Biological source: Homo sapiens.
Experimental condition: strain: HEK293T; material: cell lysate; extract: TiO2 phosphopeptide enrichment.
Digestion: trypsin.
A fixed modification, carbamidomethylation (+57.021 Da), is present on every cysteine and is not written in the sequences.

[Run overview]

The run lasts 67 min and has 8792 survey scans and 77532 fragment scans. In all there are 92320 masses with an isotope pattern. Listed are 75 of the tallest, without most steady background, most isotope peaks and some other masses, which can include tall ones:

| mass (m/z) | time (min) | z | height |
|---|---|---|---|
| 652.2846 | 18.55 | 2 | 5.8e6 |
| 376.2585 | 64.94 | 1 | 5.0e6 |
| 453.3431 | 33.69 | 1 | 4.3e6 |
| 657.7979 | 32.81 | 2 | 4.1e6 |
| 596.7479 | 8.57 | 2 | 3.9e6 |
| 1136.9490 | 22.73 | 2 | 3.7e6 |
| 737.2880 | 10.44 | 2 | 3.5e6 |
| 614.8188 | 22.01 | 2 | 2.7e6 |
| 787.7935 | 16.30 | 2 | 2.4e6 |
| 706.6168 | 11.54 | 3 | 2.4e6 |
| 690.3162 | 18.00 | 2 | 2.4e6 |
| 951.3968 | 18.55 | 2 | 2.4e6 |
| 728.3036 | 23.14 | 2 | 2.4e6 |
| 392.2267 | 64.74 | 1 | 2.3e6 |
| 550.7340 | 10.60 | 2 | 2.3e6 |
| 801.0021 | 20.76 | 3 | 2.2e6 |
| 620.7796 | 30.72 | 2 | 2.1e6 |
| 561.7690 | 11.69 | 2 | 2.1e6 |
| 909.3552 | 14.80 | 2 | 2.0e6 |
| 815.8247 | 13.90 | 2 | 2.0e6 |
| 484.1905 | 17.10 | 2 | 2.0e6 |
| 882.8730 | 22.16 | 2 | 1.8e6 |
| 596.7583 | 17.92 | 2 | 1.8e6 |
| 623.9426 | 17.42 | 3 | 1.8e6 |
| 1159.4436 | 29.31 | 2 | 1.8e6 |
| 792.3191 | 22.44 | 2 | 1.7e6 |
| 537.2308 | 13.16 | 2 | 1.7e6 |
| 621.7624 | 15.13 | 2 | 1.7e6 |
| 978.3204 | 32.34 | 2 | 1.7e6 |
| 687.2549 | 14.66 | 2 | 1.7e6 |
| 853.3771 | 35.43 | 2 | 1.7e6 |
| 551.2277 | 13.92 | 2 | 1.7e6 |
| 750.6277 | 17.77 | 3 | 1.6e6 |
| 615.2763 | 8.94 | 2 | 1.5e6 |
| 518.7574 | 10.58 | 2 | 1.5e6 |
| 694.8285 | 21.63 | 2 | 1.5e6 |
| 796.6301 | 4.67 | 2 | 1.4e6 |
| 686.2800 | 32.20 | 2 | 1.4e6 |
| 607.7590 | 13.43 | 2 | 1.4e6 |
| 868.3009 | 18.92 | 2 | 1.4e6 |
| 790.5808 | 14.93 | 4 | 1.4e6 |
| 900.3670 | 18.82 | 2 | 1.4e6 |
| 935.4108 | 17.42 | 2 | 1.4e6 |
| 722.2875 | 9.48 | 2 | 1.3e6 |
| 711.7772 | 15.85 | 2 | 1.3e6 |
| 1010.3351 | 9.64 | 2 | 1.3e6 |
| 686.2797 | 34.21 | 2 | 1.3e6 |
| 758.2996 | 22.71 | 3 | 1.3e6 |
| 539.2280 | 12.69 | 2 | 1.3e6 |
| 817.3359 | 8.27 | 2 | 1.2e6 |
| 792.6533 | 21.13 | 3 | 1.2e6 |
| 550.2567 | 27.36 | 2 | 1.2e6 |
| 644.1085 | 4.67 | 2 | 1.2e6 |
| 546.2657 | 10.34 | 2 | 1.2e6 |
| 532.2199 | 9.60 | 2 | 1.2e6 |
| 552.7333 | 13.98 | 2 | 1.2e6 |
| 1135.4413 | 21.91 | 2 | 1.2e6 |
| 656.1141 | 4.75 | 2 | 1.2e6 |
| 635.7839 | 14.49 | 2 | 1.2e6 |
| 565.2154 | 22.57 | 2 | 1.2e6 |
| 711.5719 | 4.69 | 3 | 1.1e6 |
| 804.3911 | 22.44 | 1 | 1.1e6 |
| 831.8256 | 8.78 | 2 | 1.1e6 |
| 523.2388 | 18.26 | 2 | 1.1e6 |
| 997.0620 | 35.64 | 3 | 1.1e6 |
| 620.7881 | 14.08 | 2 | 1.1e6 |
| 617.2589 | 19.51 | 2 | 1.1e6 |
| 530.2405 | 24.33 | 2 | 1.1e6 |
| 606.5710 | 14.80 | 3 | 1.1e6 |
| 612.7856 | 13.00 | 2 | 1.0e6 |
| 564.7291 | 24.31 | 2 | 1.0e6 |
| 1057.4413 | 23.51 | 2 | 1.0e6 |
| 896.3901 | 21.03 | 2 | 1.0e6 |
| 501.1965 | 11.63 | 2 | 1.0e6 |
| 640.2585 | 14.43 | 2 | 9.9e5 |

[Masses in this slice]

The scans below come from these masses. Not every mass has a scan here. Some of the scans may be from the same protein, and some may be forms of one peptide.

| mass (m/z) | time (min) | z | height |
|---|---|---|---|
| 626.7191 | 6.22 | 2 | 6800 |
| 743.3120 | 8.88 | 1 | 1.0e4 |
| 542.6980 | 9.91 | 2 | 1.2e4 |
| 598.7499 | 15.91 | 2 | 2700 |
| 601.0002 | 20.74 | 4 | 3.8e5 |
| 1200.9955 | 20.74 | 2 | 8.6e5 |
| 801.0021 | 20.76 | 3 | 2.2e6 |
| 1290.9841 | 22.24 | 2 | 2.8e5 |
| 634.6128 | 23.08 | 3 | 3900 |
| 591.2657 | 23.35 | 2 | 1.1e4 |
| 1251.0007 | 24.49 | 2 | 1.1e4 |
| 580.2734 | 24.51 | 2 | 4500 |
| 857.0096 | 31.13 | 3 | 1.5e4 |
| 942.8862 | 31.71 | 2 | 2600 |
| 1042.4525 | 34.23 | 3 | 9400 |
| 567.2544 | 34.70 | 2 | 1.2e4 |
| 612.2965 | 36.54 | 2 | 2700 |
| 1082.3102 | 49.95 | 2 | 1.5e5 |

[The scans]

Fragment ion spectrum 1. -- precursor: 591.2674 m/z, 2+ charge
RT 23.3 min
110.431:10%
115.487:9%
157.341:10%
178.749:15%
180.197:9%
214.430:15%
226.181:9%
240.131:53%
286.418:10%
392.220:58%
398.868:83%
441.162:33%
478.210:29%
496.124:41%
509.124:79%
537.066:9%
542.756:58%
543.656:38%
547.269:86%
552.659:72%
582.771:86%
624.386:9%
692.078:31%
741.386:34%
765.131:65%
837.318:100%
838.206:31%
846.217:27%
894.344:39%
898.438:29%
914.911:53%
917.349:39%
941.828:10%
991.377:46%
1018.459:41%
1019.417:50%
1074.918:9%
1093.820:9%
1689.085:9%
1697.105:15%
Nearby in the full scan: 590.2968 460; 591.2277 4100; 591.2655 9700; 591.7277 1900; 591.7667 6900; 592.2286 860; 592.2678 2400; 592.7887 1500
Potential peptides:
- YVY(ph)GHHGIR (85%)
Marked peaks: 837.318 = b6 | 894.344 = b7 | 1018.459 = y8

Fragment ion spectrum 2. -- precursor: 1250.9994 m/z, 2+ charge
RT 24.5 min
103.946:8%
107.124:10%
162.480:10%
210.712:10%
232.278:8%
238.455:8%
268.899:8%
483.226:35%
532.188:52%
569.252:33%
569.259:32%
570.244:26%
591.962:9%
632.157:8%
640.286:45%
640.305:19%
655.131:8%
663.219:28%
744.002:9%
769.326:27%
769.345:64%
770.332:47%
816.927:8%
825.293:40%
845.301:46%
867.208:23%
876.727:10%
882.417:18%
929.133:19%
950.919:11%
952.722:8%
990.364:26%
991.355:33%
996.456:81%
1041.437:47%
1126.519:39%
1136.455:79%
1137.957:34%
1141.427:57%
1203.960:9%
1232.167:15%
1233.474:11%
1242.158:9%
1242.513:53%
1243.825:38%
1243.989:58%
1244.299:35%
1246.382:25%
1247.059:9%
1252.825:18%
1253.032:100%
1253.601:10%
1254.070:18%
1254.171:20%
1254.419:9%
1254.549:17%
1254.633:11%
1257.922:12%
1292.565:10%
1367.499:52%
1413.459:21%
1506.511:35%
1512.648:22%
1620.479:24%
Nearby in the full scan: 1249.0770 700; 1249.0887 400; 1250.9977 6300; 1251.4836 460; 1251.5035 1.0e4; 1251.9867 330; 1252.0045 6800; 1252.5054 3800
Potential peptides:
- TEGDEEAEEEQEENLEASGDYK (90%)
Marked peaks: 532.188 = b5 | 569.259 = y5 | 640.286 = y6 | 769.345 = y7 | 882.417 = y8 | 990.364 = b9 | 996.456 = y9 | 1041.437 = y18-NH3²⁺ | 1242.513 = prec-NH3²⁺ | 1254.549 = y11

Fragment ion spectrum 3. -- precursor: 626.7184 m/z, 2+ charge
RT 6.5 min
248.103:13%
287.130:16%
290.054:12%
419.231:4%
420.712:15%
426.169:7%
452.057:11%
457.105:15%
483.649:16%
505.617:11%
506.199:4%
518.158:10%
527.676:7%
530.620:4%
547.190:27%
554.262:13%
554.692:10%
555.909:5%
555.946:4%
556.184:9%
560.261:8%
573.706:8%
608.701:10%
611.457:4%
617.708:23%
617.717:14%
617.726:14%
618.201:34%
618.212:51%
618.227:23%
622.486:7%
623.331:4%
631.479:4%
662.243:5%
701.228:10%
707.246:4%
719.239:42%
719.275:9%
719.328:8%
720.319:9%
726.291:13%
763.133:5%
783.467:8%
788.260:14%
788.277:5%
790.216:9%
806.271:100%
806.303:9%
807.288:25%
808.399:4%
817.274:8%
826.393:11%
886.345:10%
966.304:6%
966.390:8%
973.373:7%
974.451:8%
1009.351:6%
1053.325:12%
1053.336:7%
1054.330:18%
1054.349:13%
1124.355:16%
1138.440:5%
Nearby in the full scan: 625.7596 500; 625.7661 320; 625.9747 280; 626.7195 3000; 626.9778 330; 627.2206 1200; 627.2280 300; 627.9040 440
Potential peptides:
- QASCSGDEY(ph)R (99%)
Marked peaks: 287.130 = b3 | 483.649 = y7²⁺ | 518.158 = y8-H2O²⁺ | 547.190 = y3 | 617.717 = prec-H2O²⁺ | 618.201 = prec-NH3²⁺ | 701.228 = y5-H2O | 719.239 = y5 | 788.260 = y6-H2O | 806.271 = y6 | 817.274 = b8-H2O | 966.304 = y7 | 1053.336 = y8 | 1124.355 = y9

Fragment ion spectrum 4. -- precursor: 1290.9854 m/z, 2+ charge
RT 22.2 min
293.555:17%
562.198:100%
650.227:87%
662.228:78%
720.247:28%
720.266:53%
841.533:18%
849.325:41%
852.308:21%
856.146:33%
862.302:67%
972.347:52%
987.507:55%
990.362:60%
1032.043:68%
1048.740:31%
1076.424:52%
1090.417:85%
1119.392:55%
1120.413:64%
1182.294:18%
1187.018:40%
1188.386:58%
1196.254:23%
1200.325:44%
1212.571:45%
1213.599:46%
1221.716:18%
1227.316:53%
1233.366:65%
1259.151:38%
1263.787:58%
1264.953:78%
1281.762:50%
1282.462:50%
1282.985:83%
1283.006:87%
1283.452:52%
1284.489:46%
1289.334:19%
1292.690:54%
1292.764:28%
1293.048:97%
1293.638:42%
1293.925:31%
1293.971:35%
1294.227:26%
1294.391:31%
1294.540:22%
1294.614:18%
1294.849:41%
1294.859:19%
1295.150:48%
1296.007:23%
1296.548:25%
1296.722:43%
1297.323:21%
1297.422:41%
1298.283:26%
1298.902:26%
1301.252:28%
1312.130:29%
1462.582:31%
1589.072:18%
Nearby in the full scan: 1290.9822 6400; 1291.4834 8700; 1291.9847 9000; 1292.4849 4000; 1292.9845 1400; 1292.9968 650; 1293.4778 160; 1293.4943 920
Against scan 2, the neutral mass is about 79.97 Da heavier. The peaks in common include scan 2's b9. Moved by the same mass: that scan's y6 to 720.266, y7 to 849.325, y9 to 1076.424.
Potential peptides:
- TEGDEEAEEEQEENLEASGDY(ph)K (60%)
Marked peaks: 562.198 = y4 | 720.266 = y6 | 849.325 = y7 | 852.308 = y14-NH3²⁺ | 972.347 = b9-H2O | 990.362 = b9 | 1076.424 = y9 | 1119.392 = b10 | 1282.462 = prec-NH3²⁺ | 1462.582 = y12

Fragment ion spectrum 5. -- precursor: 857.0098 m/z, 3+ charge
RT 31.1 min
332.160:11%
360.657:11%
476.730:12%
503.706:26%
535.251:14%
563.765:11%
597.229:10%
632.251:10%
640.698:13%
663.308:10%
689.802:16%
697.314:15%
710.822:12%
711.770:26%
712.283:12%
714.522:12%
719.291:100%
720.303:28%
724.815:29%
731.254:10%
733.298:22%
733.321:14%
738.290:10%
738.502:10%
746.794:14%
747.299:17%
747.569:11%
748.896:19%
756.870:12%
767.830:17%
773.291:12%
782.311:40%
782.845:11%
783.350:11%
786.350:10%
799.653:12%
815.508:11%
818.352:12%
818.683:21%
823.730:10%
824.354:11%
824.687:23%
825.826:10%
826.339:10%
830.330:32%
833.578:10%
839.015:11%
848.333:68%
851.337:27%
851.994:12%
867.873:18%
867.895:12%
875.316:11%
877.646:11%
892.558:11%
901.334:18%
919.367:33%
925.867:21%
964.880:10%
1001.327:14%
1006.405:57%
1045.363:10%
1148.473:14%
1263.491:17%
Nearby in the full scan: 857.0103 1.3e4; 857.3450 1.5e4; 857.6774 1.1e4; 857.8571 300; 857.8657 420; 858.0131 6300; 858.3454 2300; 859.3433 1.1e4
Potential peptides:
- TATCHSSSS(ph)PPIDAASAEPY(ph)GFR (35%)
- TATCHSSS(ph)SPPIDAASAEPY(ph)GFR (15%)
- T(ph)ATCHSSSSPPIDAASAEPY(ph)GFR (10%)
- TATCHS(ph)SSSPPIDAASAEPY(ph)GFR (10%)
The fragments leave the site open.
Marked peaks, taking the likeliest candidate: 503.706 = y8²⁺ | 632.251 = y11²⁺ | 719.291 = y5 | 733.321 = b15-H3PO4²⁺ | 746.794 = b14²⁺ | 747.299 = b14²⁺ M+1 | 782.311 = b15²⁺ | 824.354 = prec-H3PO4³⁺ | 824.687 = prec-H3PO4³⁺ M+1 | 825.826 = b16²⁺ | 830.330 = y6-H2O | 848.333 = y6 | 851.337 = prec-NH3³⁺ | 901.334 = b9-H3PO4 | 919.367 = y7 | 925.867 = b18²⁺ | 1006.405 = y8 | 1148.473 = y10 | 1263.491 = y11

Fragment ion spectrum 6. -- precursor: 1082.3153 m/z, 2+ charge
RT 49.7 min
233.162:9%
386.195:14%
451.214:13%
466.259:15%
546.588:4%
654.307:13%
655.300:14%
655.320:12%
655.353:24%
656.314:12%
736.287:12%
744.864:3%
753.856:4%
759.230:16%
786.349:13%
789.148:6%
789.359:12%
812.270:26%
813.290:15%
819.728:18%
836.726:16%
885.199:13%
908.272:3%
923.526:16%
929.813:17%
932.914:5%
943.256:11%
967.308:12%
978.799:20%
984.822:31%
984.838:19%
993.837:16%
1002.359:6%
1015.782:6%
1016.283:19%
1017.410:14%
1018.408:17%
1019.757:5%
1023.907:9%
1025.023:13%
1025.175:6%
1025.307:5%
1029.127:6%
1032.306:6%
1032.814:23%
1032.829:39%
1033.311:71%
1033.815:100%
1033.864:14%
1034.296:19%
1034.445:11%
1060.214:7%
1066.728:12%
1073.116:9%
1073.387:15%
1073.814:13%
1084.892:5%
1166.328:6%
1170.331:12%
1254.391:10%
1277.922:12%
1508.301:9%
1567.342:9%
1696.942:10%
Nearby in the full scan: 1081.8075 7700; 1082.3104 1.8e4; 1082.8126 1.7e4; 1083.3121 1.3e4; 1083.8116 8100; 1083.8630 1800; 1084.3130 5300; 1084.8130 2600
Potential peptides: not identified

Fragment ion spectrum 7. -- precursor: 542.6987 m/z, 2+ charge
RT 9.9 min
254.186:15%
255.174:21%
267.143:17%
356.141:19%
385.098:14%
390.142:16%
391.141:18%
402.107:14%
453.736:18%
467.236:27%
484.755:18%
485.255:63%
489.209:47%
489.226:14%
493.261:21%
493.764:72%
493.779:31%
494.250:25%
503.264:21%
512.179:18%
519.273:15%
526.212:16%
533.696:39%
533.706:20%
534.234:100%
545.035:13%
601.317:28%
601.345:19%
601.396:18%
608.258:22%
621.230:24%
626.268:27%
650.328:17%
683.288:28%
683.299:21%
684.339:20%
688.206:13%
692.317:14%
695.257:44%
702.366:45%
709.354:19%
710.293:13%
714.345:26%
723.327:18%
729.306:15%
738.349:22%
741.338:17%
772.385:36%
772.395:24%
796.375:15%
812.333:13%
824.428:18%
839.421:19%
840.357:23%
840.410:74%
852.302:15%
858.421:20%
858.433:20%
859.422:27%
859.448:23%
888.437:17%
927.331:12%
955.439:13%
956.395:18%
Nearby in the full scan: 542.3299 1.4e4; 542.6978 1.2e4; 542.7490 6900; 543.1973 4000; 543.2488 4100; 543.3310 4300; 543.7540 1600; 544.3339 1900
Potential peptides:
- GTY(ph)GHVY(ph)K (85%)
- GT(ph)YGHVY(ph)K (5%)
The fragments leave the site open.
Marked peaks, taking the likeliest candidate: 390.142 = y2 | 402.107 = b3 | 489.209 = y3 | 533.696 = prec-H2O²⁺ | 608.258 = y4-H2O | 626.268 = y4 | 683.288 = y5 | 695.257 = b6

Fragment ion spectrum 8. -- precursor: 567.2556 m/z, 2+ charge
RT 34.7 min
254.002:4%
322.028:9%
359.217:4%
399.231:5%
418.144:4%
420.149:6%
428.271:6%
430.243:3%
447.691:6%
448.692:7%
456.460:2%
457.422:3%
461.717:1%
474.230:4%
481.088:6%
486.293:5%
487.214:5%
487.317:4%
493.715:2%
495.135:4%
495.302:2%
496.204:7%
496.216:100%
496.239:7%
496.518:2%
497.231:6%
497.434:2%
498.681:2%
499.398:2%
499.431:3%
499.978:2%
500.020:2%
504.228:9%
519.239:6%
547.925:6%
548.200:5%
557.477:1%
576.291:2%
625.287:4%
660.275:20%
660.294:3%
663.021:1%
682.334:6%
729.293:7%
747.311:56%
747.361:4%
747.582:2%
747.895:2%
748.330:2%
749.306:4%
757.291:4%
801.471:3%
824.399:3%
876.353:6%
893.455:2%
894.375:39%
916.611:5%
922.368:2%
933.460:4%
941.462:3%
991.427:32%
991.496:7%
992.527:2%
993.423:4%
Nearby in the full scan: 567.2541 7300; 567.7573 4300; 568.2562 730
Potential peptides:
- AAPFSLEY(ph)R (99%)
Marked peaks: 418.144 = y2 | 447.691 = y6²⁺ | 474.230 = b5 | 487.214 = y7-H2O²⁺ | 496.216 = y7²⁺ | 660.275 = y4 | 729.293 = y5-H2O | 747.311 = y5 | 894.375 = y6 | 991.427 = y7

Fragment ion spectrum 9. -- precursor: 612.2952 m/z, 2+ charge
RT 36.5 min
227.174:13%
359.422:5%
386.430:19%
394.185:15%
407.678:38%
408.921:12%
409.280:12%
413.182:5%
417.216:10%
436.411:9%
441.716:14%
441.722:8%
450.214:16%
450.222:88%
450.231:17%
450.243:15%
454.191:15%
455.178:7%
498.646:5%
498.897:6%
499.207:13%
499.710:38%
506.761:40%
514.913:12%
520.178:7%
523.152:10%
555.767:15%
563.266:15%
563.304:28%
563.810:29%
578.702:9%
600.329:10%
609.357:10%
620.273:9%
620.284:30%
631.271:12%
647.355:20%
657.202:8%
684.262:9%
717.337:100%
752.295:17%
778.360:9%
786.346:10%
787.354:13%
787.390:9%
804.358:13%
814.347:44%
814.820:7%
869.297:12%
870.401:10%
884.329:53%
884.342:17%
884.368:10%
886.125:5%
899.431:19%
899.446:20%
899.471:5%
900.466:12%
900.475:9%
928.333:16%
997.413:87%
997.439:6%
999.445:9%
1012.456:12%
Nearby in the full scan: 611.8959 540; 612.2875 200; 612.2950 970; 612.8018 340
Potential peptides:
- LILS(ph)PDMQAR (99%)
Marked peaks: 227.174 = b2 | 409.280 = b4-H3PO4 | 450.222 = y8-H3PO4²⁺ | 499.207 = y8²⁺ | 506.761 = y9-H3PO4²⁺ | 563.304 = prec-H3PO4²⁺ | 563.810 = prec-H3PO4²⁺ M+1 | 620.284 = y5 | 717.337 = y6 | 786.346 = y7-H3PO4 | 884.329 = y7 | 899.446 = y8-H3PO4 | 997.413 = y8

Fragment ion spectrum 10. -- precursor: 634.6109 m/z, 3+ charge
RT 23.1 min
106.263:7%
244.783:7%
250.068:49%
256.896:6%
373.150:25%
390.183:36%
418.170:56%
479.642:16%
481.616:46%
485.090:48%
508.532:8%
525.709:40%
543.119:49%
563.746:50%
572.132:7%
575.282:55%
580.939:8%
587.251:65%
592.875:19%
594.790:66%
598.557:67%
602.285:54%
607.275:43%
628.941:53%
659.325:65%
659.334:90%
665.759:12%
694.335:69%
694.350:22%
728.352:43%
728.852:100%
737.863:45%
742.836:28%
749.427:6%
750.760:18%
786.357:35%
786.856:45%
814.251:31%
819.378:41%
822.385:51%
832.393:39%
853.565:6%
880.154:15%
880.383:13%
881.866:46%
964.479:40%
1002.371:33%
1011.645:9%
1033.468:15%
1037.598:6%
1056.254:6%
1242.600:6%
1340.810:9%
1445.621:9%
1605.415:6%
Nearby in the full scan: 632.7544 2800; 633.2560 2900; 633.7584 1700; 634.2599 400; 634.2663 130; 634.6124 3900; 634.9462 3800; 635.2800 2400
Potential peptides:
- AAGMSS(ph)PGAQSHPEELPR (85%)
Marked peaks: 390.183 = a5 | 418.170 = b5 | 602.285 = y11-NH3²⁺ | 628.941 = prec-NH3³⁺ | 659.334 = y12²⁺ | 742.836 = y13²⁺ | 786.357 = y14²⁺ | 786.856 = y14²⁺ M+1 | 880.383 = y16²⁺ | 964.479 = y8

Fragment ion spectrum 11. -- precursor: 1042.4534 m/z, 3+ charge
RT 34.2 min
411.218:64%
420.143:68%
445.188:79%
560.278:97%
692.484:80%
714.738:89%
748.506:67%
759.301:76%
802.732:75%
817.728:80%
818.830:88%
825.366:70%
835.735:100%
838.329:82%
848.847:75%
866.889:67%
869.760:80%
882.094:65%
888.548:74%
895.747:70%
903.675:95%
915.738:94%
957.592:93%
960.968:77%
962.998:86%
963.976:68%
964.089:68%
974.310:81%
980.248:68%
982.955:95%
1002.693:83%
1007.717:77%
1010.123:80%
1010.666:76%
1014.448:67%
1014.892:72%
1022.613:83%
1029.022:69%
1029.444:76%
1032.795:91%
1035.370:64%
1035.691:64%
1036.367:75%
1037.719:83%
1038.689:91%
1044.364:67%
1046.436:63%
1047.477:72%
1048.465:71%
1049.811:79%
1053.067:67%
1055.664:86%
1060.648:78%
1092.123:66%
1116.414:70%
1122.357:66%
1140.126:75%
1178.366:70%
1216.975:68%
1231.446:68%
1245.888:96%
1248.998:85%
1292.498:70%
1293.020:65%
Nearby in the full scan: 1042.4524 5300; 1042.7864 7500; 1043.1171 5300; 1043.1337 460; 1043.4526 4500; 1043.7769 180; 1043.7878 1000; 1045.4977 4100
Potential peptides:
- TLEVVSPSQSVTGSAGHTPYY(ph)QS(ph)PTDEK (20%)
- TLEVVSPSQSVTGSAGHTPY(ph)YQS(ph)PTDEK (10%)
- TLEVVSPSQSVTGSAGHT(ph)PYYQS(ph)PTDEK (5%)
- TLEVVSPSQSVTGSAGHTPY(ph)Y(ph)QSPTDEK (5%)
The fragments leave the site open.
Marked peaks, taking the likeliest candidate: 1248.998 = y22²⁺ | 1292.498 = y23²⁺

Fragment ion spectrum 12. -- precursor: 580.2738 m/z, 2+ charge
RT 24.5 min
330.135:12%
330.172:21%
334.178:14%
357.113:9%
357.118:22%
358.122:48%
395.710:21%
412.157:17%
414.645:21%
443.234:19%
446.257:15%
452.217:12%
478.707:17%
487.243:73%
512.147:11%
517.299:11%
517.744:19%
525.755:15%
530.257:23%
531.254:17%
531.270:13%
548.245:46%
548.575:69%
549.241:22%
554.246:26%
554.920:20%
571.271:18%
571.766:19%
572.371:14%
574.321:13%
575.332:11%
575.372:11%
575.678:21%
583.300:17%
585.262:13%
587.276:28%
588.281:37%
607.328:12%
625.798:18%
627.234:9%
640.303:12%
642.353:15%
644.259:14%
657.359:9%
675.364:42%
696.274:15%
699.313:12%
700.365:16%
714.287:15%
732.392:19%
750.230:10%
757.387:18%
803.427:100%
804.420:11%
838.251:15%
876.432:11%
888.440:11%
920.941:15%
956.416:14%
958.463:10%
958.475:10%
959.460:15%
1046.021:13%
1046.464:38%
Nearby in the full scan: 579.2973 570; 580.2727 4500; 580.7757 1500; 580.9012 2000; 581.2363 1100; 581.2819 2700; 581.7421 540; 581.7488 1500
Potential peptides:
- IY(ph)AGTGALEGK (99%)
Marked peaks: 357.118 = b2 | 446.257 = y4 | 517.299 = y5 | 571.271 = prec-H2O²⁺ | 571.766 = prec-NH3²⁺ | 574.321 = y6 | 657.359 = y7-H2O | 675.364 = y7 | 696.274 = b7-H2O | 714.287 = b7 | 732.392 = y8 | 803.427 = y9 | 956.416 = b9 | 1046.464 = y10

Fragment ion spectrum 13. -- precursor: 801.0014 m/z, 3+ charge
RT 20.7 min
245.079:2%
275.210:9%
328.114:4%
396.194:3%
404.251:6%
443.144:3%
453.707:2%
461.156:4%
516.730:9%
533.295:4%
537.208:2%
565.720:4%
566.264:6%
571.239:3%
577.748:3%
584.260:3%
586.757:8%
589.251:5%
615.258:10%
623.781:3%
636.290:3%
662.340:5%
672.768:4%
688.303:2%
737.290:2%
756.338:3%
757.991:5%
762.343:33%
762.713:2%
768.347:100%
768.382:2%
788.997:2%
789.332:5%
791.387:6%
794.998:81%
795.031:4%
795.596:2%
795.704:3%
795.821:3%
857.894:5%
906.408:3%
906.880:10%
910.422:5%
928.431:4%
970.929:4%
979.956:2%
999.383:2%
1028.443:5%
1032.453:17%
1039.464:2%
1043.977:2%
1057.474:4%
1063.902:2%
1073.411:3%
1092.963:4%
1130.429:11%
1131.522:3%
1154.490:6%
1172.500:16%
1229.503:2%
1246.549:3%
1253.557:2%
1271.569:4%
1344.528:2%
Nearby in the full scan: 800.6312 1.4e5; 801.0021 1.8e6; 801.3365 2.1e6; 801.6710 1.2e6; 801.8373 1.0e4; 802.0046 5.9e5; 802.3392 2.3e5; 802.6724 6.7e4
Potential peptides:
- ESEDKPEIEDVGS(ph)DEEEEKK (99%)
Marked peaks: 245.079 = ED internal | 275.210 = y2 | 328.114 = b3-H2O | 396.194 = y6²⁺ | 404.251 = y3 | 443.144 = b4-H2O | 453.707 = y7²⁺ | 461.156 = b4 | 516.730 = y9-H3PO4²⁺ | 533.295 = y4 | 537.208 = y8²⁺ | 565.720 = y9²⁺ | 566.264 = y10-H3PO4²⁺ | 571.239 = b5-H2O | 577.748 = b10-H2O²⁺ | 584.260 = PEIED internal | 586.757 = b10²⁺ | 589.251 = b5 | 615.258 = y10²⁺ | 623.781 = y11-H3PO4²⁺ | 636.290 = b11²⁺ | 662.340 = y5 | 672.768 = y11²⁺ | 688.303 = y12-H3PO4²⁺ | 737.290 = y12²⁺ | 757.991 = y19³⁺ | 768.347 = prec-H3PO4³⁺ | 791.387 = y6 | 794.998 = prec-H2O³⁺ | 857.894 = y15-H3PO4²⁺ | 906.408 = y7 | 906.880 = y15²⁺ | 910.422 = b8-H2O | 928.431 = b8 | 970.929 = y16²⁺ | 999.383 = b17²⁺ | 1028.443 = y17²⁺ | 1032.453 = y9-H3PO4 | 1039.464 = b9-H2O | 1043.977 = y18-H3PO4²⁺ | 1057.474 = b9 | 1063.902 = b18²⁺ | 1073.411 = y8 | 1092.963 = y18²⁺ | 1130.429 = y9 | 1131.522 = y10-H3PO4 | 1154.490 = b10-H2O | 1172.500 = b10 | 1229.503 = y10 | 1246.549 = y11-H3PO4 | 1253.557 = b11-H2O | 1271.569 = b11 | 1344.528 = y11

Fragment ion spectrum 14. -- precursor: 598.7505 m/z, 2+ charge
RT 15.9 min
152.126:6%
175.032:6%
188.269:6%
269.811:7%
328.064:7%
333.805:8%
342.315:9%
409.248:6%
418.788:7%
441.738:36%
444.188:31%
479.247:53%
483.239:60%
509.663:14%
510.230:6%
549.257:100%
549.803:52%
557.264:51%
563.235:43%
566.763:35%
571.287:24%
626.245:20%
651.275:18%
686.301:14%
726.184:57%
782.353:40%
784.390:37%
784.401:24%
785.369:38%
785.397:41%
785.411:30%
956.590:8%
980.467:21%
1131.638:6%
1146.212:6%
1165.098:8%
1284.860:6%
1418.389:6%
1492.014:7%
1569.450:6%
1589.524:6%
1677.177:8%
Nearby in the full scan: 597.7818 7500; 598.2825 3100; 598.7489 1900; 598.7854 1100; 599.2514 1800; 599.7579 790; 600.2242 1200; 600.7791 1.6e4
Potential peptides:
- APY(ph)VDHQMR (90%)
Marked peaks: 563.235 = y8²⁺ | 571.287 = y4 | 686.301 = y5 | 785.369 = y6

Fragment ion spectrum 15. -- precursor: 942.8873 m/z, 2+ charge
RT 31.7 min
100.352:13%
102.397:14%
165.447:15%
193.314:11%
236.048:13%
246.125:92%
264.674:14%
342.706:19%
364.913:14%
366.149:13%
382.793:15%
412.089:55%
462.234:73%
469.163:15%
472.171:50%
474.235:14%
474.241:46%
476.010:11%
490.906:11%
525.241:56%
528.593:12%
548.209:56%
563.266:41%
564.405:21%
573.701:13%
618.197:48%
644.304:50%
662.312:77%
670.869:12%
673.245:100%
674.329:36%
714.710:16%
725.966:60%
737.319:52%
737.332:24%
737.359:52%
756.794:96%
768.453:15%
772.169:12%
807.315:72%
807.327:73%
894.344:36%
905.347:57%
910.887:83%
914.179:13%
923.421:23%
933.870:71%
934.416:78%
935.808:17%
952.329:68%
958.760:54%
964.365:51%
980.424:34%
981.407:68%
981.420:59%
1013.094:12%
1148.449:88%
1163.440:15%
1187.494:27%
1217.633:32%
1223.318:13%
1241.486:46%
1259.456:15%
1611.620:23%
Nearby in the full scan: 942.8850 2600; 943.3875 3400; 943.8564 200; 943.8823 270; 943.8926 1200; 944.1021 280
Potential peptides:
- CIVTS(ph)TYGWTANM(ox)ER (50%)
- CIVTSTY(ph)GWTANM(ox)ER (40%)
The fragments leave the site open.
Marked peaks, taking the likeliest candidate: 246.125 = a2 | 474.241 = b4 | 548.209 = y4-NH3 | 644.304 = b6-H3PO4 | 737.319 = y6 | 756.794 = y12²⁺ | 905.347 = b7 | 910.887 = prec-CH4SO²⁺ | 923.421 = y7 | 933.870 = prec-H2O²⁺ | 980.424 = y8 | 1148.449 = b9 | 1611.620 = y13

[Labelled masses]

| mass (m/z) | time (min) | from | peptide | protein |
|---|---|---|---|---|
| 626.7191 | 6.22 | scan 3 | QASCSGDEY(ph)R | PGM3 |
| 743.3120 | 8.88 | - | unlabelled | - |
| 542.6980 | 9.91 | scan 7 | GTY(ph)GHVY(ph)K (site uncertain) | CDK8 (or a close relative) |
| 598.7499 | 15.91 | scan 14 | APY(ph)VDHQMR | ALMS1 |
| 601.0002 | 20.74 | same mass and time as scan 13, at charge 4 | ESEDKPEIEDVGS(ph)DEEEEKK | HSP90AA1 |
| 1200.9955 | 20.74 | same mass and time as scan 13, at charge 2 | ESEDKPEIEDVGS(ph)DEEEEKK | HSP90AA1 |
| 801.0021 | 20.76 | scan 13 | ESEDKPEIEDVGS(ph)DEEEEKK | HSP90AA1 |
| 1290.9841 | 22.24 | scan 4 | TEGDEEAEEEQEENLEASGDY(ph)K (uncertain) | XRCC6, if the peptide is right |
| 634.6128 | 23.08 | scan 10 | AAGMSS(ph)PGAQSHPEELPR | MYO9B |
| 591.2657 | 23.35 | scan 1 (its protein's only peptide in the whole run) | YVY(ph)GHHGIR | SLC25A16 (rests on one peptide) |
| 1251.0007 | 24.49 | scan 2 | TEGDEEAEEEQEENLEASGDYK | XRCC6 |
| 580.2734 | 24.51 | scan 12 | IY(ph)AGTGALEGK | SYNJ1 |
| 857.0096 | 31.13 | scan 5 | TATCHSSSS(ph)PPIDAASAEPY(ph)GFR (only a guess) | MAP1B, if the peptide is right |
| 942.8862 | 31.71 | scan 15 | CIVTS(ph)TYGWTANM(ox)ER (site uncertain) | HSP90AA1 (or a close relative) |
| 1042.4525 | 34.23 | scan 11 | TLEVVSPSQSVTGSAGHTPYY(ph)QS(ph)PTDEK (only a guess) | MAP1B, if the peptide is right |
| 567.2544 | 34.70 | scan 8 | AAPFSLEY(ph)R | PPA1 |
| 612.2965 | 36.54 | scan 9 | LILS(ph)PDMQAR | SRCAP |
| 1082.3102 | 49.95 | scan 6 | unlabelled | - |

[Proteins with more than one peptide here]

- Scans 13 and 15: 2 peptides of Heat shock protein HSP 90-alpha (HSP90AA1, P07900). These scans cover residues 251-270 and 598-612 of its 732 residues. 1 of the peptides could also come from a close relative.